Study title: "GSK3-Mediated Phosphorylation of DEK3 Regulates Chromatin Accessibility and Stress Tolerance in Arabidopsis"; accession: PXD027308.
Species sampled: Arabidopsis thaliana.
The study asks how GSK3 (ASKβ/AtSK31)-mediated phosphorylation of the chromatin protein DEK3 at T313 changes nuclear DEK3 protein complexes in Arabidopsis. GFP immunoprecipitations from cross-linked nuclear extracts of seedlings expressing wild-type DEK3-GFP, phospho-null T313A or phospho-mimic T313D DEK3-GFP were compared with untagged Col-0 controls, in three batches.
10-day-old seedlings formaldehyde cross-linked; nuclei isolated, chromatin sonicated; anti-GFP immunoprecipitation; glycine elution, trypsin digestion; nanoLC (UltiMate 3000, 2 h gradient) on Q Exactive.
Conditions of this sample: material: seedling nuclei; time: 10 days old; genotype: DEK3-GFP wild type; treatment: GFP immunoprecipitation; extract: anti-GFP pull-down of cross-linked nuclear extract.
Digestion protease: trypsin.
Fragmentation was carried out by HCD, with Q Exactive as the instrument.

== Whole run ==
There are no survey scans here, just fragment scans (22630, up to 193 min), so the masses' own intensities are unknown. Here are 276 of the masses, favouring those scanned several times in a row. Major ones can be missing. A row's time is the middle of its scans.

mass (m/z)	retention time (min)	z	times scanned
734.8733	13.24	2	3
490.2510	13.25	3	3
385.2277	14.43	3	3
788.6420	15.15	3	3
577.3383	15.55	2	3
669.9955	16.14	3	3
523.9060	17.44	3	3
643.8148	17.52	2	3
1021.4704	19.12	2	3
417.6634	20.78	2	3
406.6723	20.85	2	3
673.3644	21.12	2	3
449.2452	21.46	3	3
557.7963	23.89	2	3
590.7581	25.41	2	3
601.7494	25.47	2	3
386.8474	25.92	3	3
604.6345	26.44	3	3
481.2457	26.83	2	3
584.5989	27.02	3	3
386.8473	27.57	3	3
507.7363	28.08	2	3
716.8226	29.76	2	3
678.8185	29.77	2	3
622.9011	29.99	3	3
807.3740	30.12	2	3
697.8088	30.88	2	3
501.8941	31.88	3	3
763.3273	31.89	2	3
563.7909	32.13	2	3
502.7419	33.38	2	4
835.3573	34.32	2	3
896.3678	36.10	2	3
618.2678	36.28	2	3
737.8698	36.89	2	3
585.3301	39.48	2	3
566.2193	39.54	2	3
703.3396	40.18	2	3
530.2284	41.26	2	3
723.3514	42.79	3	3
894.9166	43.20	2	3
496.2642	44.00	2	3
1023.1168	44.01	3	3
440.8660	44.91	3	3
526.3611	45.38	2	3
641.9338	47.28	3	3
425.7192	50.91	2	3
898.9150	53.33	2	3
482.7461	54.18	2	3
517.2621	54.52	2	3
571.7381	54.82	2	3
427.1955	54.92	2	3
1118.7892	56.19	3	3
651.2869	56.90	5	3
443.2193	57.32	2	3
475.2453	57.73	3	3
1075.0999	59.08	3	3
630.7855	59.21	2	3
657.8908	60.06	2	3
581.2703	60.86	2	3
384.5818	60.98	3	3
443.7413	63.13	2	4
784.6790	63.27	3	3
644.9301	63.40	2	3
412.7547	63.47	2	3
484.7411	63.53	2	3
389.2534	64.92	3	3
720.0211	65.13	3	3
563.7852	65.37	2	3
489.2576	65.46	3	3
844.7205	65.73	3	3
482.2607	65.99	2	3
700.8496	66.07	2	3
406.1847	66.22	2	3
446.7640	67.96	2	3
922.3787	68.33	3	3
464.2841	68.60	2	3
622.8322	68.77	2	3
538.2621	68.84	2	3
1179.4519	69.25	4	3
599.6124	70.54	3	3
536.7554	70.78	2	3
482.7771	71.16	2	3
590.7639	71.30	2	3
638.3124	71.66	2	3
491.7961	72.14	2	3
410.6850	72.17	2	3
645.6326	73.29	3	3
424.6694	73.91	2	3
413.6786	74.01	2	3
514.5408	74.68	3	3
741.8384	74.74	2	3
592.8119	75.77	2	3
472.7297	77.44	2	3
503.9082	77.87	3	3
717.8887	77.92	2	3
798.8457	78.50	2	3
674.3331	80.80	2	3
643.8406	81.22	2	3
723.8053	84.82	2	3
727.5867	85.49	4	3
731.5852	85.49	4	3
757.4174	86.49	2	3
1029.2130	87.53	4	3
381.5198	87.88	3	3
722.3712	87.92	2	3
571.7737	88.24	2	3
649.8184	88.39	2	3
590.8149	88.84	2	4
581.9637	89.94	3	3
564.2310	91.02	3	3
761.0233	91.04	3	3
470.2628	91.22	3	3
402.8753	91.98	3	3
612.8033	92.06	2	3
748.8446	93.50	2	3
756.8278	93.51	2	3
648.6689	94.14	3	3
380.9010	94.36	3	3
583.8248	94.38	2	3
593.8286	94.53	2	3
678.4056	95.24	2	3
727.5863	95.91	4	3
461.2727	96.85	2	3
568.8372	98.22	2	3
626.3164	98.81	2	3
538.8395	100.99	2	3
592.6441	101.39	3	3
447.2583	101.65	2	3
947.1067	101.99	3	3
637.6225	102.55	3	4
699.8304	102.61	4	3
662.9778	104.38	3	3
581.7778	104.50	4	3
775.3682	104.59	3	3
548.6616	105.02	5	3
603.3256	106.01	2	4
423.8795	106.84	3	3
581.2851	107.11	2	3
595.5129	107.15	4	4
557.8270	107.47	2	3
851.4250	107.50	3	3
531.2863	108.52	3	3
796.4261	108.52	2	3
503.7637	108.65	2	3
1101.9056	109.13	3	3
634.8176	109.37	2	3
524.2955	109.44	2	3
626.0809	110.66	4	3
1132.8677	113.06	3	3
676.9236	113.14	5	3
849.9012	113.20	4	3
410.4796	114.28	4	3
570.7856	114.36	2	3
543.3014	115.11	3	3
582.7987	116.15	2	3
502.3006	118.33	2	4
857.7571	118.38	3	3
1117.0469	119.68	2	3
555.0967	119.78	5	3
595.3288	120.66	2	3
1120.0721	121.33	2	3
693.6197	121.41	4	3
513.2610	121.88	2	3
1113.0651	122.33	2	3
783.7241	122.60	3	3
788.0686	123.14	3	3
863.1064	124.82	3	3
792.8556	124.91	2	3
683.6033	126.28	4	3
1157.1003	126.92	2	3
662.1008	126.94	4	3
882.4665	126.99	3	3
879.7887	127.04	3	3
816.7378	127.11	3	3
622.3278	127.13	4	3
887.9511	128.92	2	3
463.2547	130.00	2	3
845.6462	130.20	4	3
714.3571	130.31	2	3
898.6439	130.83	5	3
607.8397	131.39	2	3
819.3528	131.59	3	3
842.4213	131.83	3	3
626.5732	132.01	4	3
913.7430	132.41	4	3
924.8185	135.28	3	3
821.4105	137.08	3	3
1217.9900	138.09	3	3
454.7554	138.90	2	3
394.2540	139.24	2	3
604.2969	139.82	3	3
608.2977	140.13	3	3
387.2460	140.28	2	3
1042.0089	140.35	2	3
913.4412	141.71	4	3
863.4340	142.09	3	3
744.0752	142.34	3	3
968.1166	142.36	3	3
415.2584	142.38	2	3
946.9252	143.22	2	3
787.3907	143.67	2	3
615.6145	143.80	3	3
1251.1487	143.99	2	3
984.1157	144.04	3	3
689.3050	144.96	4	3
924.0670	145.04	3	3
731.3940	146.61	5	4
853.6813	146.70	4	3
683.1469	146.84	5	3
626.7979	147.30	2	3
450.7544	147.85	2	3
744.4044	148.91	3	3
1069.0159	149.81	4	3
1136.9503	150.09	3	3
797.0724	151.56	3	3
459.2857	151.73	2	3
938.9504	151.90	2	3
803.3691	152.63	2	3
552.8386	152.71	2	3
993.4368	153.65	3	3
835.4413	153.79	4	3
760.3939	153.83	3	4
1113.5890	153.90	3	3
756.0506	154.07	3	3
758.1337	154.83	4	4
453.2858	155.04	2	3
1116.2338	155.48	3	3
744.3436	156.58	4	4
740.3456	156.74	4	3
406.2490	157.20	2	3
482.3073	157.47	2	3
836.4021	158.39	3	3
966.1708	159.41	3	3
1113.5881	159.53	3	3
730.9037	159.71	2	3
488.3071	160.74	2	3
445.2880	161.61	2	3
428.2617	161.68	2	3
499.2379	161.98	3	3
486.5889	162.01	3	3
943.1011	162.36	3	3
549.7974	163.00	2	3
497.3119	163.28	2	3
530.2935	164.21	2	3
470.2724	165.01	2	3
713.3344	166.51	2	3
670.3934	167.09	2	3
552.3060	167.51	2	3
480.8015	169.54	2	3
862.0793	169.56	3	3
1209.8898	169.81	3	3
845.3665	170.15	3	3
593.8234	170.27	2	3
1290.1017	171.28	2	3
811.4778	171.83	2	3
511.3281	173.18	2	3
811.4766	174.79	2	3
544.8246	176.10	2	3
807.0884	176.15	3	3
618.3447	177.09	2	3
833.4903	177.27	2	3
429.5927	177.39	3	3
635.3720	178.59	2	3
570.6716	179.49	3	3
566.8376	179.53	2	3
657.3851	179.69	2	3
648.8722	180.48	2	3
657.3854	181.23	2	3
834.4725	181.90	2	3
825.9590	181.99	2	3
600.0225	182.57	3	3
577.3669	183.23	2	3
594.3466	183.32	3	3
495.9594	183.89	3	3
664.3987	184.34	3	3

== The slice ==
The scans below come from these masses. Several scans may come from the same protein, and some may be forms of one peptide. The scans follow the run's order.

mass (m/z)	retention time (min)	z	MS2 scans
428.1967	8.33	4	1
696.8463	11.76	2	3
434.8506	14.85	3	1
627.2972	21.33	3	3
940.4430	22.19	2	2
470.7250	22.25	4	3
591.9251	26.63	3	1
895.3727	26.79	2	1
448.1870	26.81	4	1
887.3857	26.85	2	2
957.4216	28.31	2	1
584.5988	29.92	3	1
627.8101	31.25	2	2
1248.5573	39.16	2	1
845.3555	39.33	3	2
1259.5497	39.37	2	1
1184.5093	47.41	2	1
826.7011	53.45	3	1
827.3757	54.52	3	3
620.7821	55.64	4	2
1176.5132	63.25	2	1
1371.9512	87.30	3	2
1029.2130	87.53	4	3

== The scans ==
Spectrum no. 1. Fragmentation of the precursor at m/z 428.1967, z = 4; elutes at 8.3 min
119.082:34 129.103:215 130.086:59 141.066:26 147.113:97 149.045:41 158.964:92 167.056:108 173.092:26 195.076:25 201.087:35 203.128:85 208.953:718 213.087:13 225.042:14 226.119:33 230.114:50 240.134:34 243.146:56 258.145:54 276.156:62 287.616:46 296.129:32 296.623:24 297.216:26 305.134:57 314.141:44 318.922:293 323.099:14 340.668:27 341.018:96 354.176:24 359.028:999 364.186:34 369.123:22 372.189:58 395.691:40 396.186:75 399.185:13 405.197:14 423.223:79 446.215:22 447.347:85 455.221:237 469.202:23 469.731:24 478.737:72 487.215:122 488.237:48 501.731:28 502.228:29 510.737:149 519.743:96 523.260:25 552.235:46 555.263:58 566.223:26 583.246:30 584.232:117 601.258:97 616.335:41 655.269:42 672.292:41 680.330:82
Fragment matches:
- 129.103: y1-18
- 130.086: y1-17
- 147.113: y1
- 226.119: b2-17
- 243.146: b2
- 258.145: y2-18
- 276.156: y2
- 340.668: y5(2+)
- 354.176: b3-18
- 372.189: b3
- 395.691: y6-18(2+)
- 396.186: y6-17(2+)
- 405.197: y3
- 423.223: y7-64(2+)
- 446.215: y7-18(2+)
- 455.221: y7(2+)
- 469.202: b4-18
- 487.215: b4
- 488.237: y4-64
- 510.737: y8-18(2+)
- 519.743: y8(2+)
- 523.260: y9-64(2+)
- 552.235: y4
- 555.263: y9(2+)
- 583.246: b5-18
- 584.232: b5-17
- 601.258: b5
- 616.335: y5-64
- 655.269: b6-17
- 672.292: b6
- 680.330: y5
Interpretation: KNEDNAETQKM[Oxidation]EEK
Probability correct: 99%
Source protein: DEK domain-containing chromatin-associated protein 3 (DEK3, Q9SUA1)

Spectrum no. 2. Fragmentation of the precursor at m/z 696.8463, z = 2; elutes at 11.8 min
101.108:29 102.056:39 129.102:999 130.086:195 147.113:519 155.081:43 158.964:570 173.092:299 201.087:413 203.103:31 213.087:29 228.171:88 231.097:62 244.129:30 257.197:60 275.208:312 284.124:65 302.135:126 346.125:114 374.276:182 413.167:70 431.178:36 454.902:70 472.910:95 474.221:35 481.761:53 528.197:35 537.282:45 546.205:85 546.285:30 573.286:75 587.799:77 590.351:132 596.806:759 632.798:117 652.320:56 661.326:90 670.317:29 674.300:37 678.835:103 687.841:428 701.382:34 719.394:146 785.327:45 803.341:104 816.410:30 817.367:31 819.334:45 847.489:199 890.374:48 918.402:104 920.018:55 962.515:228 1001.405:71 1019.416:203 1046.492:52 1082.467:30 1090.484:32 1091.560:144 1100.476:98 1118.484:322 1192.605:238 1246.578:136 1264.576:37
Fragment matches:
- 101.108: K immonium
- 102.056: E immonium
- 129.102: y1-18
- 130.086: y1-17
- 147.113: y1
- 173.092: a2
- 201.087: b2
- 203.103: int(ET-28)
- 213.087: int(ET-18)
- 228.171: int(VK)
- 231.097: int(ET)
- 244.129: int(DK)
- 257.197: y2-18
- 275.208: y2
- 284.124: b3-18
- 302.135: b3
- 346.125: int(TED)
- 374.276: y3
- 413.167: b4-18
- 431.178: b4
- 474.221: int(TEDK)
- 481.761: y8(2+)
- 528.197: b5-18
- 537.282: y9-18(2+)
- 546.205: b5
- 546.285: y9(2+)
- 587.799: y10-18(2+)
- 590.351: y5
- 596.806: y10(2+)
- 652.320: y11-18(2+)
- 661.326: y11(2+)
- 674.300: b6
- 687.841: precursor-18(2+)
- 701.382: y6-18
- 719.394: y6
- 785.327: b7-18
- 803.341: b7
- 847.489: y7
- 890.374: b8
- 962.515: y8
- 1001.405: b9-18
- 1019.416: b9
- 1090.484: a10
- 1091.560: y9
- 1100.476: b10-18
- 1118.484: b10
- 1192.605: y10
- 1246.578: b11
Interpretation: AETEDKESEVKK
Probability correct: 99%
Source protein: DEK domain-containing chromatin-associated protein 3 (DEK3, Q9SUA1)

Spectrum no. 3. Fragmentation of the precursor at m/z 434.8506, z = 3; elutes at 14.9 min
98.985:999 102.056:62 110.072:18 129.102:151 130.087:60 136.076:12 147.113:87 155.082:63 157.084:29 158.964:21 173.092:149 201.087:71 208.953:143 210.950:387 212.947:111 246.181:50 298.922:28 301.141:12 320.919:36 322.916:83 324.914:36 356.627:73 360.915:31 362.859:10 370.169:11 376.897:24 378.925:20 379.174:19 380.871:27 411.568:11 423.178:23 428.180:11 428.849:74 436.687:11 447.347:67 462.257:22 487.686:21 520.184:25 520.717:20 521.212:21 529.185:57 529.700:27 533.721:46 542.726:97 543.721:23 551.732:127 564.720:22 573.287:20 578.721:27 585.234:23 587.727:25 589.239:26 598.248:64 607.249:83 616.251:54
Against scan 2, the neutral mass is about 90.15 Da lighter. Recurring here: scan 2's b2 and y1. Shifted by that mass, divided by the ion's charge: scan 2's y8(2+) to 436.687 (y7(2+) here), y10(2+) to 551.732 (y9(2+) here), y11(2+) to 616.251 (y10(2+) here).
Fragment matches:
- 102.056: E immonium
- 129.102: y1-18
- 130.087: y1-17
- 147.113: y1
- 173.092: a2
- 201.087: b2
- 246.181: y2
- 356.627: b6(2+)
- 428.849: precursor-18(3+)
- 436.687: y7(2+)
- 462.257: y4
- 520.184: b9-18(2+)
- 529.185: b9(2+)
- 542.726: y9-18(2+)
- 551.732: y9(2+)
- 573.287: y5-18
- 578.721: b10(2+)
- 607.249: y10-18(2+)
- 616.251: y10(2+)
Interpretation: AETEDKESEVK with a calcium ion in place of two protons (+37.947 Da); the site is not settled
Probability correct: 90%
Source protein: DEK domain-containing chromatin-associated protein 3 (DEK3, Q9SUA1)

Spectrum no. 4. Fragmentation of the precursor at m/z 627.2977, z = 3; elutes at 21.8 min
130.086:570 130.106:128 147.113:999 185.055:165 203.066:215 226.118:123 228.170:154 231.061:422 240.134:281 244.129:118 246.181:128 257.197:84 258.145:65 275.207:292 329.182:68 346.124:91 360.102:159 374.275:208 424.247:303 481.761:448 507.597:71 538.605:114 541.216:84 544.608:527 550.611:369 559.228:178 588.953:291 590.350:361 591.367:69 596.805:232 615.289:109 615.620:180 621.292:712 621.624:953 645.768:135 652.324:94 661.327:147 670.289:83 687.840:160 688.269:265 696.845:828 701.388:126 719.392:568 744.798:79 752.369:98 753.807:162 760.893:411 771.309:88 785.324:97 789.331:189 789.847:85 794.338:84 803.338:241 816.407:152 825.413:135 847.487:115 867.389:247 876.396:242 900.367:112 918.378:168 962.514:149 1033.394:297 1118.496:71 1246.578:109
Relative to scan 2, the neutral mass is about 487.19 Da heavier. Recurring here: that scan's y3, y5, y6, y7, y8, y8(2+), y10(2+) and y11(2+). Shifted by that mass: that scan's b3 to 789.331 (b7 here), b5 to 1033.394 (b9 here).
Fragment matches:
- 130.086: y1-17
- 147.113: y1
- 203.066: a2
- 228.170: int(VK)
- 231.061: b2
- 240.134: int(EK-18)
- 244.129: int(DK)
- 257.197: y2-18
- 258.145: int(EK)
- 275.207: y2
- 329.182: int(EKA)
- 346.124: int(TED)
- 360.102: b3
- 374.275: y3
- 424.247: y7(2+)
- 481.761: y8(2+)
- 507.597: y13(3+)
- 550.611: y14(3+)
- 588.953: y15(3+)
- 590.350: y5
- 596.805: y10(2+)
- 621.292: precursor-18(3+)
- 621.624: precursor-17(3+)
- 645.768: b11(2+)
- 652.324: y11-18(2+)
- 661.327: y11(2+)
- 687.840: y12-18(2+)
- 696.845: y12(2+)
- 701.388: y6-18
- 719.392: y6
- 744.798: b13-18(2+)
- 753.807: b13(2+)
- 760.893: y13(2+)
- 771.309: b7-18
- 789.331: b7
- 794.338: b14-18(2+)
- 803.338: b14(2+)
- 816.407: y14-18(2+)
- 825.413: y14(2+)
- 847.487: y7
- 867.389: b15(2+)
- 962.514: y8
- 1033.394: b9
Interpretation: DDEKAETEDKESEVKK
Probability correct: 99%
Source protein: DEK domain-containing chromatin-associated protein 3 (DEK3, Q9SUA1)

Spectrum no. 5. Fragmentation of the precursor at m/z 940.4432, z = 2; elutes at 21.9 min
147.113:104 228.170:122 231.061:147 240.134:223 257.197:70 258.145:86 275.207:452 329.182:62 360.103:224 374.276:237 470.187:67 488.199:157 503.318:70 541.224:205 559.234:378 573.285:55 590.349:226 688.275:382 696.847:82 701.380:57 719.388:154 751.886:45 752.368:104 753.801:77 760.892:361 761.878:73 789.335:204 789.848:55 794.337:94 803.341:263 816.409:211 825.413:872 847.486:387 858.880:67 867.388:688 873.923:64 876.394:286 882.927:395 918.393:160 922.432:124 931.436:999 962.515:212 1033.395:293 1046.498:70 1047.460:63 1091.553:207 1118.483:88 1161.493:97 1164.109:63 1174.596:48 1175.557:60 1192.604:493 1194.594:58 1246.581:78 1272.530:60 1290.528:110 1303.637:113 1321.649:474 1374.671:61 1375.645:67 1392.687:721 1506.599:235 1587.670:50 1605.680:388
Same neutral mass as scan 4, in a different charge state and at about the same time. Shared peaks include that scan's y3, y5, y6, y7, y8, y12(2+), y13(2+) and y14(2+).
Fragment matches:
- 147.113: y1
- 228.170: int(VK)
- 231.061: b2
- 240.134: int(EK-18)
- 257.197: y2-18
- 258.145: int(EK)
- 275.207: y2
- 329.182: int(EKA)
- 360.103: b3
- 374.276: y3
- 470.187: b4-18
- 488.199: b4
- 503.318: y4
- 541.224: b5-18
- 559.234: b5
- 590.349: y5
- 688.275: b6
- 696.847: y12(2+)
- 701.380: y6-18
- 719.388: y6
- 751.886: y13-18(2+)
- 753.801: b13(2+)
- 760.892: y13(2+)
- 794.337: b14-18(2+)
- 803.341: b14(2+)
- 816.409: y14-18(2+)
- 825.413: y14(2+)
- 847.486: y7
- 858.880: b15-17(2+)
- 867.388: b15(2+)
- 873.923: y15-18(2+)
- 882.927: y15(2+)
- 931.436: precursor-18(2+)
- 962.515: y8
- 1033.395: b9
- 1091.553: y9
- 1161.493: b10
- 1174.596: y10-18
- 1192.604: y10
- 1272.530: b11-18
- 1290.528: b11
- 1303.637: y11-18
- 1321.649: y11
- 1374.671: y12-18
- 1375.645: y12-17
- 1392.687: y12
- 1506.599: b13
- 1587.670: b14-18
- 1605.680: b14
Interpretation: DDEKAETEDKESEVKK
Probability correct: 99%
Source protein: DEK domain-containing chromatin-associated protein 3 (DEK3, Q9SUA1)

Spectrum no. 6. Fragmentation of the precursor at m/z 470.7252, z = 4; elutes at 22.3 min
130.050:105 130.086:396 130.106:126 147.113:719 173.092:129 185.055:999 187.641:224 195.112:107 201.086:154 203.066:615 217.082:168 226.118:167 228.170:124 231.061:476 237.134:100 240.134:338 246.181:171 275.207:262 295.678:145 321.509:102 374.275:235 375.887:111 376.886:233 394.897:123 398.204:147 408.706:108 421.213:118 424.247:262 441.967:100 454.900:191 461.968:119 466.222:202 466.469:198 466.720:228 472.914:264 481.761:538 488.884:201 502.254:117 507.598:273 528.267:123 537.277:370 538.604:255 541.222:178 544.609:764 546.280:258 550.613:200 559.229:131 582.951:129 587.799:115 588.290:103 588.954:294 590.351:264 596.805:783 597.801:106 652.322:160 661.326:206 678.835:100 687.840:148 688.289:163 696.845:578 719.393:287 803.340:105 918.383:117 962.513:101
Same neutral mass as scan 5, in a different charge state and at about the same time. The peaks in common include that scan's b14(2+), y1, y2, y3, y5, y6, y8 and y12(2+).
Fragment matches:
- 130.086: y1-17
- 147.113: y1
- 173.092: int(AE-28)
- 187.641: y3(2+)
- 201.086: int(AE)
- 203.066: a2
- 217.082: int(ES)
- 228.170: int(VK)
- 231.061: b2
- 275.207: y2
- 295.678: y5(2+)
- 321.509: y8(3+)
- 374.275: y3
- 398.204: y10(3+)
- 424.247: y7(2+)
- 441.967: y15(4+)
- 466.222: precursor-18(4+)
- 466.469: precursor-17(4+)
- 466.720: precursor-17(4+) isotope
- 481.761: y8(2+)
- 507.598: y13(3+)
- 537.277: y9-18(2+)
- 541.222: b5-18
- 546.280: y9(2+)
- 550.613: y14(3+)
- 587.799: y10-18(2+)
- 588.290: y10-17(2+)
- 588.954: y15(3+)
- 590.351: y5
- 596.805: y10(2+)
- 652.322: y11-18(2+)
- 661.326: y11(2+)
- 687.840: y12-18(2+)
- 696.845: y12(2+)
- 719.393: y6
- 803.340: b14(2+)
- 962.513: y8
Interpretation: DDEKAETEDKESEVKK
Probability correct: 99%
Source protein: DEK domain-containing chromatin-associated protein 3 (DEK3, Q9SUA1)

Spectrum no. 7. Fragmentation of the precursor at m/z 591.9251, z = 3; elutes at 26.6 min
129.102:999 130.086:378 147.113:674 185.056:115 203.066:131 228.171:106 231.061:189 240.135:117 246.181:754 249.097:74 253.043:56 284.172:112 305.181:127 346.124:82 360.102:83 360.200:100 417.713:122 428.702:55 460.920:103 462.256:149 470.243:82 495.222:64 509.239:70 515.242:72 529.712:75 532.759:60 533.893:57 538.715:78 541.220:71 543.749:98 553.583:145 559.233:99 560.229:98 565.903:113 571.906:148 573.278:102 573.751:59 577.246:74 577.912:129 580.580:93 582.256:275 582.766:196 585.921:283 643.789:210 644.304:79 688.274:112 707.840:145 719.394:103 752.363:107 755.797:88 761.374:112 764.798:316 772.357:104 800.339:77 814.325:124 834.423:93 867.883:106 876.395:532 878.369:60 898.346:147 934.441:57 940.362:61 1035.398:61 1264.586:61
Fragment matches: no assignments
Interpretation: unassigned

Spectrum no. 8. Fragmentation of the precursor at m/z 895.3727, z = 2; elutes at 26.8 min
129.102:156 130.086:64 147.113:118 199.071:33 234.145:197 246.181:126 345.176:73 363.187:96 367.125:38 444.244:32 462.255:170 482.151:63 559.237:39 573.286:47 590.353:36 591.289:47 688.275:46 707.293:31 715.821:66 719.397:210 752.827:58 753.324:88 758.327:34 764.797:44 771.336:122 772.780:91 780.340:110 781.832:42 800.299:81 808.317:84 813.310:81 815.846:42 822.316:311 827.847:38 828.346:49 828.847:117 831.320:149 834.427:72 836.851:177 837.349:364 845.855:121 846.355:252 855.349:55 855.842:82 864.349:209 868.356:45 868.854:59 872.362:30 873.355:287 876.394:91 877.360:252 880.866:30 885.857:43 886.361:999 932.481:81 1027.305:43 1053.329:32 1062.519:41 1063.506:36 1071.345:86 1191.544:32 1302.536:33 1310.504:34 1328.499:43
Relative to scan 4, this peptide measures about 90.14 Da lighter. The peaks in common include scan 4's y1. Shifted by that mass, divided by the ion's charge: scan 4's b15(2+) to 822.316 (b14(2+) here), y13(2+) to 715.821 (y12(2+) here), y14(2+) to 780.340 (y13(2+) here).
Fragment matches:
- 129.102: y1-18
- 130.086: y1-17
- 147.113: y1
- 246.181: y2
- 345.176: int(KES)
- 444.244: y4-18
- 462.255: y4
- 559.237: b5
- 573.286: y5-18
- 591.289: y5
- 688.275: b6
- 715.821: y12(2+)
- 719.397: y6
- 771.336: y13-18(2+)
- 772.780: b13(2+)
- 780.340: y13(2+)
- 813.310: b14-18(2+)
- 822.316: b14(2+)
- 828.847: y14-18(2+)
- 834.427: y7
- 886.361: precursor-18(2+)
- 1053.329: b9-18
- 1071.345: b9
- 1302.536: y11
- 1328.499: b11
Interpretation: DDEKAETEDKESEVK, carrying a potassium ion in place of a proton (+37.956 Da) at an undetermined site
Probability correct: 90%
Source protein: DEK domain-containing chromatin-associated protein 3 (DEK3, Q9SUA1)

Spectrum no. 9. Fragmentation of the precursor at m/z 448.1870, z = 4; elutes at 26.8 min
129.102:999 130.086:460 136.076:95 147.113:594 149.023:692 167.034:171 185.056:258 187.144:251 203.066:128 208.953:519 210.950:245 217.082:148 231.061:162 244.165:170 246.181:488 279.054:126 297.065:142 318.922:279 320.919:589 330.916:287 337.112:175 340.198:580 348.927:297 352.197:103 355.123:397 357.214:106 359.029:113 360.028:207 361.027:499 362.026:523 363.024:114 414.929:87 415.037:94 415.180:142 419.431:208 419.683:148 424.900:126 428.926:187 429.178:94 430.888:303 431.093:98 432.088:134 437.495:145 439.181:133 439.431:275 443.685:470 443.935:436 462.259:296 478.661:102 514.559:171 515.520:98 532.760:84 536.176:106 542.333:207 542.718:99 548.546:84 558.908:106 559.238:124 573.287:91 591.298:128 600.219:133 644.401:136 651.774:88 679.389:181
Against scan 3, the neutral mass is about 487.19 Da heavier. Recurring here: that scan's y1, y2 and y4. Shifted by that mass, divided by the ion's charge: that scan's b6(2+) to 600.219 (b10(2+) here).
Fragment matches:
- 129.102: y1-18
- 130.086: y1-17
- 147.113: y1
- 203.066: a2
- 231.061: b2
- 246.181: y2
- 357.214: y3-18
- 419.431: y14(4+)
- 419.683: y14(4+) isotope
- 443.685: precursor-18(4+)
- 443.935: precursor-17(4+)
- 462.259: y4
- 478.661: b8(2+)
- 515.520: b13(3+)
- 532.760: y9(2+)
- 536.176: b9(2+)
- 548.546: b14(3+)
- 558.908: y14(3+)
- 559.238: b5
- 573.287: y5-18
- 591.298: y5
- 600.219: b10(2+)
- 651.774: y11(2+)
Interpretation: DDEKAETEDKESEVK with a calcium ion in place of two protons (+37.947 Da) (unlocalised)
Probability correct: 90%
Source protein: DEK domain-containing chromatin-associated protein 3 (DEK3, Q9SUA1)

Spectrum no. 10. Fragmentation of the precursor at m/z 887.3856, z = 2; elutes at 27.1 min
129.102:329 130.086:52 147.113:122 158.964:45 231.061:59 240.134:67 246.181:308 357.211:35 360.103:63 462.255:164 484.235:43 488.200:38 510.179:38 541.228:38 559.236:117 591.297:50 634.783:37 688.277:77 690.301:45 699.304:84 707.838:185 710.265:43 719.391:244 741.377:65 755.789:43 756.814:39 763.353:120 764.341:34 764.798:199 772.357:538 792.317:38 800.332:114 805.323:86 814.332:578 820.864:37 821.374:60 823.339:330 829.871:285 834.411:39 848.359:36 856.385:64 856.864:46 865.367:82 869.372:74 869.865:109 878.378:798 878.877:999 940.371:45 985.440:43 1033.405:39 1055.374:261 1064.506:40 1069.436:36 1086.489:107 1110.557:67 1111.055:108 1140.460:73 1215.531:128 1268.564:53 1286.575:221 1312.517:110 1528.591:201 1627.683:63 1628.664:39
Relative to scan 9, this peptide measures about 15.96 Da lighter. Recurring here: scan 9's b2, b5, y1, y2, y4 and y5.
Fragment matches:
- 129.102: y1-18
- 130.086: y1-17
- 147.113: y1
- 231.061: b2
- 246.181: y2
- 357.211: y3-18
- 360.103: b3
- 462.255: y4
- 488.200: b4
- 541.228: b5-18
- 559.236: b5
- 591.297: y5
- 634.783: y11-18(2+)
- 688.277: b6
- 707.838: y12(2+)
- 719.391: y6
- 755.789: b13-18(2+)
- 763.353: y13-18(2+)
- 764.798: b13(2+)
- 772.357: y13(2+)
- 805.323: b14-18(2+)
- 814.332: b14(2+)
- 820.864: y14-18(2+)
- 829.871: y14(2+)
- 878.378: precursor-18(2+)
- 878.877: precursor-17(2+)
- 985.440: y8
- 1055.374: b9
- 1086.489: y9
- 1215.531: y10
- 1268.564: y11-18
- 1286.575: y11
- 1312.517: b11
- 1528.591: b13
Interpretation: DDEKAETEDKESEVK + a sodium ion in place of a proton (+21.982 Da) (site open)
Probability correct: 90%
Source protein: DEK domain-containing chromatin-associated protein 3 (DEK3, Q9SUA1)

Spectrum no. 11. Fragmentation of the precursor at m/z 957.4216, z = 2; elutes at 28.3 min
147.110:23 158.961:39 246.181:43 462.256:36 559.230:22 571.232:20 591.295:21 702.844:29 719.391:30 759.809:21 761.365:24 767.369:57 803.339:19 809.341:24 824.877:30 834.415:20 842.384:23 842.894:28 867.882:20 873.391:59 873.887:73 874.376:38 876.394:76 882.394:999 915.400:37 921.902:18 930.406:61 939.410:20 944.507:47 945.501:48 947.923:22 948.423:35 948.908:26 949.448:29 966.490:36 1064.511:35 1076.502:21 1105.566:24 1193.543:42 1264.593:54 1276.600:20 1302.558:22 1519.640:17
Compared with scan 8, this peptide measures about 124.10 Da heavier. Shared peaks include that scan's y2, y4, y5, y6 and y7. Shifted by that mass, divided by the ion's charge: that scan's y13(2+) to 842.384.
Fragment matches:
- 246.181: y2
- 462.256: y4
- 591.295: y5
- 719.391: y6
- 834.415: y7
- 842.384: y13(2+)
- 948.423: precursor-18(2+)
- 948.908: precursor-17(2+)
- 1064.511: y9
- 1193.543: y10
- 1264.593: y11
Interpretation: DDEK[Hex]AETEDKESEVK
Probability correct: 80%
Source protein: DEK domain-containing chromatin-associated protein 3 (DEK3, Q9SUA1), if the peptide is right

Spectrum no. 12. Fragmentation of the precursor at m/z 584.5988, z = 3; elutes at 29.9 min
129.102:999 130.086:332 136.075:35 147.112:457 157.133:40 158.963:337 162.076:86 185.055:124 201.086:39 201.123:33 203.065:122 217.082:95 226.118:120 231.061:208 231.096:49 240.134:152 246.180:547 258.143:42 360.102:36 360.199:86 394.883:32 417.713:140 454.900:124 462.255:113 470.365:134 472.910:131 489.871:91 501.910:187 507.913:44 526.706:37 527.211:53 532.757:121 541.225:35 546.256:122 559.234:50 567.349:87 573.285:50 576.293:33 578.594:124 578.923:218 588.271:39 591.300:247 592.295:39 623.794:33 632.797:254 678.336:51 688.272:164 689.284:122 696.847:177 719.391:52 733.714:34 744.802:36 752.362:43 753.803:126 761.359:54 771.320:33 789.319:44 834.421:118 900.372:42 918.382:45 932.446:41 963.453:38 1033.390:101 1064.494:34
Relative to scan 10, the neutral mass is about 21.98 Da lighter. Recurring here: scan 10's b3, b5, b6, y1, y2, y4, y5 and y6. Shifted by that mass, divided by the ion's charge: scan 10's b9 to 1033.390, b13(2+) to 753.803, y8 to 963.453, y9 to 1064.494, y12(2+) to 696.847.
Fragment matches:
- 129.102: y1-18
- 130.086: y1-17
- 147.112: y1
- 201.086: int(AE)
- 203.065: a2
- 217.082: int(ES)
- 231.061: b2
- 231.096: int(ET)
- 240.134: int(EK-18)
- 246.180: y2
- 258.143: int(EK)
- 360.102: b3
- 360.199: y6(2+)
- 417.713: y7(2+)
- 462.255: y4
- 507.913: y13(3+)
- 532.757: y9(2+)
- 541.225: b5-18
- 546.256: y14(3+)
- 559.234: b5
- 573.285: y5-18
- 578.594: precursor-18(3+)
- 578.923: precursor-17(3+)
- 588.271: y10-18(2+)
- 591.300: y5
- 623.794: y11-18(2+)
- 632.797: y11(2+)
- 688.272: b6
- 689.284: b12(2+)
- 696.847: y12(2+)
- 719.391: y6
- 744.802: b13-18(2+)
- 752.362: y13-18(2+)
- 753.803: b13(2+)
- 761.359: y13(2+)
- 771.320: b7-18
- 789.319: b7
- 834.421: y7
- 963.453: y8
- 1033.390: b9
- 1064.494: y9
Interpretation: DDEKAETEDKESEVK
Probability correct: 99%
Source protein: DEK domain-containing chromatin-associated protein 3 (DEK3, Q9SUA1)

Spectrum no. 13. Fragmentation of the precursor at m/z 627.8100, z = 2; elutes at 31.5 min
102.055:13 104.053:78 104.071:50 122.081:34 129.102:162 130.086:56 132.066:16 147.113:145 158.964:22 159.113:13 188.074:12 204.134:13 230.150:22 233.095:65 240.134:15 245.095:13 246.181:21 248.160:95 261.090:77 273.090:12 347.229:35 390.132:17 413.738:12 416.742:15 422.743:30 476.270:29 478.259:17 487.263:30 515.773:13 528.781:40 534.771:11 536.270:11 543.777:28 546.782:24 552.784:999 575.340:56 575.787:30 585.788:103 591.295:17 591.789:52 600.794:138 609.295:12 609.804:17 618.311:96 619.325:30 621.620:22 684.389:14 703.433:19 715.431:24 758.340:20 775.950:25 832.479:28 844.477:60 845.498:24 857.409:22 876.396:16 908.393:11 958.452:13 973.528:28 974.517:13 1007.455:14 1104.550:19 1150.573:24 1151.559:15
Fragment matches:
- 102.055: E immonium
- 104.053: M immonium
- 129.102: y1-18
- 130.086: y1-17
- 147.113: y1
- 230.150: y2-18
- 233.095: a2
- 248.160: y2
- 261.090: b2
- 347.229: y3
- 390.132: b3
- 476.270: y4
- 575.340: y5
- 908.393: b6
- 1007.455: b7
Interpretation: MEEK[Hex]VEVTK
Probability correct: 50%
Source protein: DEK domain-containing chromatin-associated protein 3 (DEK3, Q9SUA1), if the peptide is right

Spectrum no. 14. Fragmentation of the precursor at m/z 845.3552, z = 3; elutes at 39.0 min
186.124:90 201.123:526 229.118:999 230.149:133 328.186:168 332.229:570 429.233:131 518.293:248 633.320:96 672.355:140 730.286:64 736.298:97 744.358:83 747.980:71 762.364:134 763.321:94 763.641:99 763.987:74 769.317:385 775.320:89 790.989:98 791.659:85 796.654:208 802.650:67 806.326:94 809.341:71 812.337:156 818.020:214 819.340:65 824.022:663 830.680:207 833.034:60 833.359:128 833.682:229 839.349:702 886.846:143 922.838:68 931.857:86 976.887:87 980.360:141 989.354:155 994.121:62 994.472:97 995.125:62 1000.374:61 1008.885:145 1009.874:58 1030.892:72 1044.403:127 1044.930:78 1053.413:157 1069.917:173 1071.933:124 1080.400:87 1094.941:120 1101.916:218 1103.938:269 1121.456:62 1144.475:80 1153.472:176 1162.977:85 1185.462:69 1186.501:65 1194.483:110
Fragment matches:
- 186.124: int(GK)
- 201.123: a2
- 229.118: b2
- 230.149: int(TK)
- 328.186: b3
- 332.229: y3
- 429.233: b4
- 518.293: y5
- 633.320: y6
- 672.355: b6
- 736.298: y20(3+)
- 744.358: y7-18
- 762.364: y7
- 769.317: y21(3+)
- 824.022: precursor-64(3+)
- 839.349: b7
- 886.846: b16(2+)
- 931.857: y17(2+)
- 980.360: y18-18(2+)
- 1000.374: b18-17(2+)
- 1008.885: b18(2+)
- 1044.403: b19(2+)
- 1053.413: y19(2+)
- 1071.933: y20-64(2+)
- 1094.941: y20-18(2+)
- 1101.916: b20(2+)
- 1103.938: y20(2+)
- 1144.475: y21-18(2+)
- 1153.472: y21(2+)
- 1185.462: b22-18(2+)
- 1194.483: b22(2+)
Interpretation: VEVTKDEGQAEATNM[Oxidation]DEDADGKK with a calcium ion in place of two protons (+37.947 Da); the site is not settled
Probability correct: 90%
Source protein: DEK domain-containing chromatin-associated protein 3 (DEK3, Q9SUA1)

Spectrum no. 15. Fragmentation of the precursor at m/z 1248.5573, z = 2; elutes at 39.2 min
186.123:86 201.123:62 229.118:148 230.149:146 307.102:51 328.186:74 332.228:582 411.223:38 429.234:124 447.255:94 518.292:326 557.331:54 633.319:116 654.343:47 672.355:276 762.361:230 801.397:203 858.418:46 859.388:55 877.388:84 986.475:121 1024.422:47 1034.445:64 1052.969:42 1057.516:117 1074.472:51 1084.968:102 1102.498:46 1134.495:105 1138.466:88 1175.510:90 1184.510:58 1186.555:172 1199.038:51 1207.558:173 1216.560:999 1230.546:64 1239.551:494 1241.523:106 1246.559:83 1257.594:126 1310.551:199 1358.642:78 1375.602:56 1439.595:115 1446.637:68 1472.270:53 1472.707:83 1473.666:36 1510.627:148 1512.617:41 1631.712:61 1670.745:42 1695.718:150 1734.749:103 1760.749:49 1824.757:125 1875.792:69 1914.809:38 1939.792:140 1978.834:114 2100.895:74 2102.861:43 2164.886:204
Against scan 14, this peptide measures about 37.94 Da lighter. Shared peaks include scan 14's b2, b3, b4, b6, y3, y5, y6 and y7. Shifted by that mass, divided by the ion's charge: scan 14's b7 to 801.397, b22(2+) to 1175.510, y19(2+) to 1034.445, y20(2+) to 1084.968, y21(2+) to 1134.495.
Fragment matches:
- 186.123: int(GK)
- 201.123: a2
- 229.118: b2
- 230.149: int(TK)
- 328.186: b3
- 332.228: y3
- 411.223: b4-18
- 429.234: b4
- 447.255: y4
- 518.292: y5
- 557.331: b5
- 633.319: y6
- 654.343: b6-18
- 672.355: b6
- 762.361: y7
- 801.397: b7
- 858.418: b8
- 877.388: y8
- 986.475: b9
- 1024.422: y9
- 1034.445: y19(2+)
- 1052.969: y20-64(2+)
- 1057.516: b10
- 1074.472: y10-64
- 1084.968: y20(2+)
- 1102.498: y21-64(2+)
- 1134.495: y21(2+)
- 1138.466: y10
- 1175.510: b22(2+)
- 1186.555: b11
- 1216.560: precursor-64(2+)
- 1239.551: precursor-18(2+)
- 1246.559: y12-64
- 1257.594: b12
- 1310.551: y12
- 1358.642: b13
- 1375.602: y13-64
- 1439.595: y13
- 1446.637: y14-64
- 1510.627: y14
- 1631.712: y16-64
- 1670.745: b16-64
- 1695.718: y16
- 1734.749: b16
- 1760.749: y17-64
- 1824.757: y17
- 1875.792: y18-64
- 1914.809: b18-64
- 1939.792: y18
- 2100.895: b20-64
- 2164.886: b20
Interpretation: VEVTKDEGQAEATNM[Oxidation]DEDADGKK
Probability correct: 99%
Source protein: DEK domain-containing chromatin-associated protein 3 (DEK3, Q9SUA1)

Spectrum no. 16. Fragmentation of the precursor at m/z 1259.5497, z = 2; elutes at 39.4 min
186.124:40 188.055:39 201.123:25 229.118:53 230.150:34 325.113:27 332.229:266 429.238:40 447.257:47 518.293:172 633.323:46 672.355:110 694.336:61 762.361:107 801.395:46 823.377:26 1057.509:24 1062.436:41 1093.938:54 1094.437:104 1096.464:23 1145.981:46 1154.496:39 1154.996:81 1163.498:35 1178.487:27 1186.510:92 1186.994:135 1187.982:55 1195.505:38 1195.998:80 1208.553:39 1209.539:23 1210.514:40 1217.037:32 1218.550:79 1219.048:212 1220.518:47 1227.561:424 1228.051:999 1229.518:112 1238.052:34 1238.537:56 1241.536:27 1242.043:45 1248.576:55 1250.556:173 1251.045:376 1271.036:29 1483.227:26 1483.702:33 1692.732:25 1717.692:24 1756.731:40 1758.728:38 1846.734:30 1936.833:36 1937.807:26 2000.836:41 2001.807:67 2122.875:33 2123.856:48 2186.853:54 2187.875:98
Relative to scan 15, this peptide measures about 21.98 Da heavier. Recurring here: that scan's b6, b7, b10, y3, y4, y5, y6 and y7. Moved by the same mass, divided by the ion's charge: that scan's b11 to 1208.553, b16 to 1756.731, b20 to 2186.853, b22(2+) to 1186.510, y16 to 1717.692.
Fragment matches:
- 201.123: a2
- 229.118: b2
- 332.229: y3
- 429.238: b4
- 447.257: y4
- 518.293: y5
- 633.323: y6
- 672.355: b6
- 762.361: y7
- 801.395: b7
- 1057.509: b10
- 1093.938: b20(2+)
- 1094.437: b20(2+) isotope
- 1186.510: b22(2+)
- 1208.553: b11
- 1250.556: precursor-18(2+)
- 1251.045: precursor-17(2+)
- 1692.732: b16-64
- 1717.692: y16
- 1756.731: b16
- 1846.734: y17
- 2122.875: b20-64
- 2186.853: b20
- 2187.875: b20 isotope
Interpretation: VEVTKDEGQAEATNM[Oxidation]DEDADGKK + a sodium ion in place of a proton (+21.982 Da) (site open)
Probability correct: 90%
Source protein: DEK domain-containing chromatin-associated protein 3 (DEK3, Q9SUA1)

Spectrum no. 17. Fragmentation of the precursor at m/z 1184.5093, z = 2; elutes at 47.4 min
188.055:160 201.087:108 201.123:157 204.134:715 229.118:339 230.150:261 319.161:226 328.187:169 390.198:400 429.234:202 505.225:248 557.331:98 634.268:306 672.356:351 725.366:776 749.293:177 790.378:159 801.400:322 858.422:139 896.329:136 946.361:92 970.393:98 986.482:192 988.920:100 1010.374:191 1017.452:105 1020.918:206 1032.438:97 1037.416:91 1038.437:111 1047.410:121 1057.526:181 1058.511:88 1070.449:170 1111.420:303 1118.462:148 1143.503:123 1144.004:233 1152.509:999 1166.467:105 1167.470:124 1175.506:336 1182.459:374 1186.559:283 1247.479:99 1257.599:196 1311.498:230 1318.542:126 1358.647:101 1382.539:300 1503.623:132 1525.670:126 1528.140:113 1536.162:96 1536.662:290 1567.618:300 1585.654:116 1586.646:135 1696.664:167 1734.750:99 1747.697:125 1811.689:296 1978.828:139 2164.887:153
Relative to scan 15, the neutral mass is about 128.10 Da lighter. The peaks in common include that scan's b8, b9, b10, b11, b12, b13, b16 and b20. Shifted by that mass: scan 15's y3 to 204.134 (y2 here), y4 to 319.161 (y3 here), y5 to 390.198 (y4 here), y6 to 505.225 (y5 here), y7 to 634.268 (y6 here).
Fragment matches:
- 201.087: int(AE)
- 201.123: a2
- 204.134: y2
- 229.118: b2
- 230.150: int(TK)
- 319.161: y3
- 328.187: b3
- 390.198: y4
- 429.234: b4
- 505.225: y5
- 557.331: b5
- 634.268: y6
- 672.356: b6
- 749.293: y7
- 801.400: b7
- 858.422: b8
- 896.329: y8
- 970.393: y18(2+)
- 986.482: b9
- 988.920: y19-64(2+)
- 1010.374: y9
- 1020.918: y19(2+)
- 1057.526: b10
- 1070.449: y20(2+)
- 1111.420: y10
- 1118.462: y11-64
- 1152.509: precursor-64(2+)
- 1175.506: precursor-18(2+)
- 1182.459: y11
- 1186.559: b11
- 1257.599: b12
- 1311.498: y12
- 1318.542: y13-64
- 1358.647: b13
- 1382.539: y13
- 1503.623: y15-64
- 1567.618: y15
- 1696.664: y16
- 1734.750: b16
- 1747.697: y17-64
- 1811.689: y17
- 1978.828: b18
- 2164.887: b20
Interpretation: VEVTKDEGQAEATNM[Oxidation]DEDADGK
Probability correct: 99%
Source protein: DEK domain-containing chromatin-associated protein 3 (DEK3, Q9SUA1)

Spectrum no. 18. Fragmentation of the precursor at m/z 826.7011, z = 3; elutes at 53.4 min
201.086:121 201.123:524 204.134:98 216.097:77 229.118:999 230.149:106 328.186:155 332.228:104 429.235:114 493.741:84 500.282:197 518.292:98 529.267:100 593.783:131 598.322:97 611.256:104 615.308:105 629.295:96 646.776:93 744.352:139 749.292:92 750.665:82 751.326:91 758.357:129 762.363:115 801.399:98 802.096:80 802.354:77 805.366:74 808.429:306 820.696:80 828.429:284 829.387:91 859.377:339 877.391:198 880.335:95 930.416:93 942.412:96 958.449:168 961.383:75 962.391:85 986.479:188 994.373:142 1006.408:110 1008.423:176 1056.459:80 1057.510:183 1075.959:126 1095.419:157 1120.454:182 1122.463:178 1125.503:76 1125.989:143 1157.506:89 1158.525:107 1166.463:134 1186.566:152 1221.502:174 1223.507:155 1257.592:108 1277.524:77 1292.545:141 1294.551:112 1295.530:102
Fragment matches: no assignments
Interpretation: unidentified

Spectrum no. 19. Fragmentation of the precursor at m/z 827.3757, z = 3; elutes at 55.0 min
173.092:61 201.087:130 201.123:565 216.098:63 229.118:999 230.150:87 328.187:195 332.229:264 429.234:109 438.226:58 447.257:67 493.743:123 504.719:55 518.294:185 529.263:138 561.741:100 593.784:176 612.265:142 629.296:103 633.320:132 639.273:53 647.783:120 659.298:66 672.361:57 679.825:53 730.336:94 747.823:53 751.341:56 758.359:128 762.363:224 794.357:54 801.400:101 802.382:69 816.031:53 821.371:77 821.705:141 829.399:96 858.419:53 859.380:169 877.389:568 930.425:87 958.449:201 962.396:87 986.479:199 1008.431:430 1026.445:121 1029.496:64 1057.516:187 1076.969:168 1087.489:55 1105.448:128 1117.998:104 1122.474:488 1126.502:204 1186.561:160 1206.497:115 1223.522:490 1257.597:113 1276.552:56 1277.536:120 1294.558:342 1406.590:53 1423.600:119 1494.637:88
Relative to scan 15, this peptide measures about 15.99 Da lighter. The peaks in common include scan 15's b11, b12, y3, y4, y5, y6, y7 and y8. Shifted by that mass: scan 15's y9 to 1008.431, y10 to 1122.474, y12 to 1294.558, y13 to 1423.600, y14 to 1494.637.
Fragment matches:
- 173.092: int(AT)
- 201.087: int(AE)
- 201.123: a2
- 216.098: int(TN)
- 229.118: b2
- 230.150: int(TK)
- 328.187: b3
- 332.229: y3
- 429.234: b4
- 447.257: y4
- 493.743: b9(2+)
- 504.719: y9(2+)
- 518.294: y5
- 529.263: b10(2+)
- 561.741: y10(2+)
- 593.784: b11(2+)
- 612.265: y11(2+)
- 629.296: b12(2+)
- 633.320: y6
- 639.273: y12-17(2+)
- 647.783: y12(2+)
- 672.361: b6
- 679.825: b13(2+)
- 747.823: y14(2+)
- 751.341: y21(3+)
- 762.363: y7
- 794.357: y22(3+)
- 801.400: b7
- 821.371: precursor-18(3+)
- 821.705: precursor-17(3+)
- 858.419: b8
- 859.380: y8-18
- 877.389: y8
- 962.396: y18(2+)
- 986.479: b9
- 1008.431: y9
- 1026.445: y19(2+)
- 1057.516: b10
- 1076.969: y20(2+)
- 1105.448: y10-17
- 1117.998: y21-17(2+)
- 1122.474: y10
- 1126.502: y21(2+)
- 1186.561: b11
- 1206.497: y11-17
- 1223.522: y11
- 1257.597: b12
- 1276.552: y12-18
- 1277.536: y12-17
- 1294.558: y12
- 1423.600: y13
- 1494.637: y14
Interpretation: VEVTKDEGQAEATNMDEDADGKK
Probability correct: 99%
Source protein: DEK domain-containing chromatin-associated protein 3 (DEK3, Q9SUA1)

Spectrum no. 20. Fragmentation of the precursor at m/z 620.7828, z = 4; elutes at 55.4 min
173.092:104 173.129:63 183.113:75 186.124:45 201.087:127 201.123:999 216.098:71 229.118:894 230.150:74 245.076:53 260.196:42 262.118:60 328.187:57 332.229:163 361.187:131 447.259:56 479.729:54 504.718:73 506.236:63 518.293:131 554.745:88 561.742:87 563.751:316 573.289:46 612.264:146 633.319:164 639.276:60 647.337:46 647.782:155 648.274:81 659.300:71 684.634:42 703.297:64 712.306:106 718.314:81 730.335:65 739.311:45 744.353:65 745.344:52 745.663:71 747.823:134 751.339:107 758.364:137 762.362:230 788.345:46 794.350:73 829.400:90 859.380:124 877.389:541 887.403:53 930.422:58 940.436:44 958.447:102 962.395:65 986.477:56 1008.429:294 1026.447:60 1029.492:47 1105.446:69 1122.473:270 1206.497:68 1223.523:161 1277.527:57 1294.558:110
Same neutral mass as scan 19, in a different charge state and at about the same time. Recurring here: scan 19's y11(2+), y12, y12(2+), y14(2+), y18(2+), y19(2+), y21(3+) and y22(3+).
Fragment matches:
- 173.092: int(AT)
- 186.124: int(GK)
- 201.087: int(AE)
- 201.123: a2
- 216.098: int(TN)
- 229.118: b2
- 230.150: int(TK)
- 245.076: int(DE)
- 328.187: b3
- 332.229: y3
- 447.259: y4
- 504.718: y9(2+)
- 518.293: y5
- 561.742: y10(2+)
- 563.751: y21(4+)
- 612.264: y11(2+)
- 633.319: y6
- 639.276: y12-17(2+)
- 647.782: y12(2+)
- 684.634: y19(3+)
- 703.297: y13-18(2+)
- 712.306: y13(2+)
- 718.314: y20(3+)
- 739.311: y14-17(2+)
- 744.353: y7-18
- 745.344: y7-17
- 747.823: y14(2+)
- 751.339: y21(3+)
- 762.362: y7
- 794.350: y22(3+)
- 859.380: y8-18
- 877.389: y8
- 962.395: y18(2+)
- 986.477: b9
- 1008.429: y9
- 1026.447: y19(2+)
- 1105.446: y10-17
- 1122.473: y10
- 1206.497: y11-17
- 1223.523: y11
- 1277.527: y12-17
- 1294.558: y12
Interpretation: VEVTKDEGQAEATNMDEDADGKK
Probability correct: 99%
Source protein: DEK domain-containing chromatin-associated protein 3 (DEK3, Q9SUA1)

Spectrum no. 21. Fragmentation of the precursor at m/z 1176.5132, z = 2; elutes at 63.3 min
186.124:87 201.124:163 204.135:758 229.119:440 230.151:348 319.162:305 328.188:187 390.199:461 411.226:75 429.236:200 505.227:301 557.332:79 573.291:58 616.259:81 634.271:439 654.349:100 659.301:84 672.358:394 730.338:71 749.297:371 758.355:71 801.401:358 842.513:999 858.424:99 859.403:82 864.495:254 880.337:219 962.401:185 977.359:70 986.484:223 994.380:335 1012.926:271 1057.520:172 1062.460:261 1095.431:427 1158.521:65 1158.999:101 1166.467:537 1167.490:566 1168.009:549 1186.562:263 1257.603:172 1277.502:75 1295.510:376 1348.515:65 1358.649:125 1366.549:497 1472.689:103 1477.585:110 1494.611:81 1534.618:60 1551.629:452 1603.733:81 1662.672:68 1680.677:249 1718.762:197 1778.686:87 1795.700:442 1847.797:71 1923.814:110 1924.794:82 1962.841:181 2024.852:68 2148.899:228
Against scan 17, the neutral mass is about 15.99 Da lighter. Recurring here: that scan's b12, b13, y2, y3, y4, y5, y6 and y7. Shifted by that mass: scan 17's b16 to 1718.762, b18 to 1962.841, b20 to 2148.899, y8 to 880.337, y9 to 994.380.
Fragment matches:
- 186.124: y2-18
- 201.124: a2
- 204.135: y2
- 229.119: b2
- 230.151: int(TK)
- 319.162: y3
- 328.188: b3
- 390.199: y4
- 411.226: b4-18
- 429.236: b4
- 505.227: y5
- 557.332: b5
- 616.259: y6-18
- 634.271: y6
- 654.349: b6-18
- 672.358: b6
- 749.297: y7
- 801.401: b7
- 858.424: b8
- 880.337: y8
- 962.401: y18(2+)
- 977.359: y9-17
- 986.484: b9
- 994.380: y9
- 1012.926: y19(2+)
- 1057.520: b10
- 1062.460: y20(2+)
- 1095.431: y10
- 1166.467: y11
- 1168.009: precursor-17(2+)
- 1186.562: b11
- 1257.603: b12
- 1277.502: y12-18
- 1295.510: y12
- 1358.649: b13
- 1366.549: y13
- 1472.689: b14
- 1477.585: y14-17
- 1494.611: y14
- 1551.629: y15
- 1603.733: b15
- 1662.672: y16-18
- 1680.677: y16
- 1718.762: b16
- 1778.686: y17-17
- 1795.700: y17
- 1847.797: b17
- 1962.841: b18
- 2024.852: y19
- 2148.899: b20
Interpretation: VEVTKDEGQAEATNMDEDADGK
Probability correct: 99%
Source protein: DEK domain-containing chromatin-associated protein 3 (DEK3, Q9SUA1)

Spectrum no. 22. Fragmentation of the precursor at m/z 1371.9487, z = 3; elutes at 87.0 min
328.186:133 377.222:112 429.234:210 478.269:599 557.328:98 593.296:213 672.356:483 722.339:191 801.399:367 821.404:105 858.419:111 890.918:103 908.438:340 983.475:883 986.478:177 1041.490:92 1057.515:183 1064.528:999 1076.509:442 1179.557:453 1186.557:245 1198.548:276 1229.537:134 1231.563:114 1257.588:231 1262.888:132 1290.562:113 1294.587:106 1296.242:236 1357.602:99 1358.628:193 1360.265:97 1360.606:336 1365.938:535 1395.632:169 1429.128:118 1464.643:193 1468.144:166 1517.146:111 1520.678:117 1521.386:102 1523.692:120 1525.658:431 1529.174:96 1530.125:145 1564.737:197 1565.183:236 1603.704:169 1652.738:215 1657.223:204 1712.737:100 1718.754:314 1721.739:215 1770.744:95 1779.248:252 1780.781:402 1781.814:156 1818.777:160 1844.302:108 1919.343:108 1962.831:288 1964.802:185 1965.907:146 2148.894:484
Compared with scan 19, the neutral mass is about 1633.72 Da heavier. Shared peaks include that scan's b4, b6, b7, b8, b9, b10, b11 and b12. Shifted by that mass, divided by the ion's charge: scan 19's y11(2+) to 1429.128 (y26(2+) here), y12(2+) to 1464.643 (y27(2+) here), y18(2+) to 1779.248 (y33(2+) here).
Fragment matches:
- 328.186: b3
- 377.222: y3
- 429.234: b4
- 478.269: y4
- 557.328: b5
- 593.296: y5
- 672.356: b6
- 722.339: y6
- 801.399: b7
- 821.404: y7
- 858.419: b8
- 890.918: y16(2+)
- 908.438: y8
- 983.475: y18(2+)
- 986.478: b9
- 1057.515: b10
- 1064.528: y10
- 1076.509: y20(2+)
- 1179.557: y11
- 1186.557: b11
- 1198.548: y22(2+)
- 1231.563: b23(2+)
- 1257.588: b12
- 1262.888: y35(3+)
- 1294.587: y12
- 1358.628: b13
- 1365.938: precursor-18(3+)
- 1395.632: y13
- 1429.128: y26(2+)
- 1464.643: y27(2+)
- 1468.144: b27(2+)
- 1517.146: b28-17(2+)
- 1523.692: y14
- 1525.658: b28(2+)
- 1529.174: y28(2+)
- 1652.738: y15
- 1657.223: y31(2+)
- 1712.737: y32-18(2+)
- 1718.754: b16
- 1721.739: y32(2+)
- 1770.744: y33-17(2+)
- 1779.248: y33(2+)
- 1818.777: b34(2+)
- 1962.831: b18
- 2148.894: b20
Interpretation: VEVTKDEGQAEATNMDEDADGKKEQTDDGVSVEDTVMK
Probability correct: 99%
Source protein: DEK domain-containing chromatin-associated protein 3 (DEK3, Q9SUA1)

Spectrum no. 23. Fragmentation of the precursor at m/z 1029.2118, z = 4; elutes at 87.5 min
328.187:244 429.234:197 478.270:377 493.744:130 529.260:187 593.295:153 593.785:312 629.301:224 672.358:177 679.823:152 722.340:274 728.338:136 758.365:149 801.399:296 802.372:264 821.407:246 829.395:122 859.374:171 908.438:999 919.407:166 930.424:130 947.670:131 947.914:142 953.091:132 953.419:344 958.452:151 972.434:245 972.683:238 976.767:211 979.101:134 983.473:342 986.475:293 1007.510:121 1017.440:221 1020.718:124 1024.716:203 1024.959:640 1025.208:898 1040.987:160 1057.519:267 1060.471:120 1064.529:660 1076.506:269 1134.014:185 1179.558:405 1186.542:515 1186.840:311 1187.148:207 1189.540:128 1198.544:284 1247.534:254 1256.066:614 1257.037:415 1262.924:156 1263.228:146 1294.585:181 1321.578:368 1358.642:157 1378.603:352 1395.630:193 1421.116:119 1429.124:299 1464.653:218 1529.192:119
The same neutral mass as scan 22, in a different charge state. Shared peaks include scan 22's y11, y12, y13, y18(2+), y20(2+), y22(2+), y26(2+) and y27(2+).
Fragment matches:
- 328.187: b3
- 429.234: b4
- 478.270: y4
- 493.744: b9(2+)
- 529.260: b10(2+)
- 593.295: y5
- 593.785: b11(2+)
- 629.301: b12(2+)
- 672.358: b6
- 679.823: b13(2+)
- 722.340: y6
- 728.338: b14-17(2+)
- 801.399: b7
- 802.372: b15(2+)
- 821.407: y7
- 908.438: y8
- 919.407: y25(3+)
- 953.091: y26(3+)
- 953.419: y26(3+) isotope
- 976.767: y27(3+)
- 979.101: b27(3+)
- 983.473: y18(2+)
- 986.475: b9
- 1007.510: y9
- 1017.440: b19(2+)
- 1024.716: precursor-18(4+)
- 1024.959: precursor-17(4+)
- 1025.208: precursor-17(4+) isotope
- 1040.987: y19(2+)
- 1057.519: b10
- 1064.529: y10
- 1076.506: y20(2+)
- 1134.014: y21(2+)
- 1179.558: y11
- 1186.542: b11
- 1189.540: y22-18(2+)
- 1198.544: y22(2+)
- 1247.534: y23-17(2+)
- 1256.066: y23(2+)
- 1294.585: y12
- 1321.578: y24(2+)
- 1358.642: b13
- 1378.603: y25(2+)
- 1395.630: y13
- 1429.124: y26(2+)
- 1464.653: y27(2+)
Interpretation: VEVTKDEGQAEATNMDEDADGKKEQTDDGVSVEDTVMK
Probability correct: 99%
Source protein: DEK domain-containing chromatin-associated protein 3 (DEK3, Q9SUA1)

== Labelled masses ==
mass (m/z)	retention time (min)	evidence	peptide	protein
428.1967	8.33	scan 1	KNEDNAETQKM[Oxidation]EEK	DEK3
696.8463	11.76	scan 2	AETEDKESEVKK	DEK3
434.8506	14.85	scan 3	AETEDKESEVK plus a calcium ion in place of two protons (+37.947 Da), site not determined	DEK3
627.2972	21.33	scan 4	DDEKAETEDKESEVKK	DEK3
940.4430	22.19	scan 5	DDEKAETEDKESEVKK	DEK3
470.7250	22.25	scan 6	DDEKAETEDKESEVKK	DEK3
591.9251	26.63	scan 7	no label	-
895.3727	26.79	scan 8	DDEKAETEDKESEVK and a potassium ion in place of a proton (+37.956 Da), position not fixed by the fragments	DEK3
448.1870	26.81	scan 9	DDEKAETEDKESEVK and a calcium ion in place of two protons (+37.947 Da), position not fixed by the fragments	DEK3
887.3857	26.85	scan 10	DDEKAETEDKESEVK plus a sodium ion in place of a proton (+21.982 Da), site not determined	DEK3
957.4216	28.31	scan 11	DDEK[Hex]AETEDKESEVK (uncertain)	DEK3, if the peptide is right
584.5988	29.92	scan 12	DDEKAETEDKESEVK	DEK3
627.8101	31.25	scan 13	MEEK[Hex]VEVTK (uncertain)	DEK3, if the peptide is right
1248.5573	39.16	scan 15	VEVTKDEGQAEATNM[Oxidation]DEDADGKK	DEK3
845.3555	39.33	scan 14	VEVTKDEGQAEATNM[Oxidation]DEDADGKK plus a calcium ion in place of two protons (+37.947 Da), site not determined	DEK3
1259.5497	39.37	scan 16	VEVTKDEGQAEATNM[Oxidation]DEDADGKK with a sodium ion in place of a proton (+21.982 Da); the site is not settled	DEK3
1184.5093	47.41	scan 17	VEVTKDEGQAEATNM[Oxidation]DEDADGK	DEK3
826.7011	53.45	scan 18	no label	-
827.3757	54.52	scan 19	VEVTKDEGQAEATNMDEDADGKK	DEK3
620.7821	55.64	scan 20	VEVTKDEGQAEATNMDEDADGKK	DEK3
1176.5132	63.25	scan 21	VEVTKDEGQAEATNMDEDADGK	DEK3
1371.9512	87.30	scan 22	VEVTKDEGQAEATNMDEDADGKKEQTDDGVSVEDTVMK	DEK3
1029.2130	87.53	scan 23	VEVTKDEGQAEATNMDEDADGKKEQTDDGVSVEDTVMK	DEK3

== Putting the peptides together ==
- Scans 1, 2, 3, 4, 5, 6, 8, 9, 10, 12, 14, 15, 16, 17, 19, 20, 21, 22 and 23: 8 peptides of DEK domain-containing chromatin-associated protein 3 (DEK3, Q9SUA1). These scans cover residues 61-127 of its 763 residues. Scans 11 and 13 may belong here too.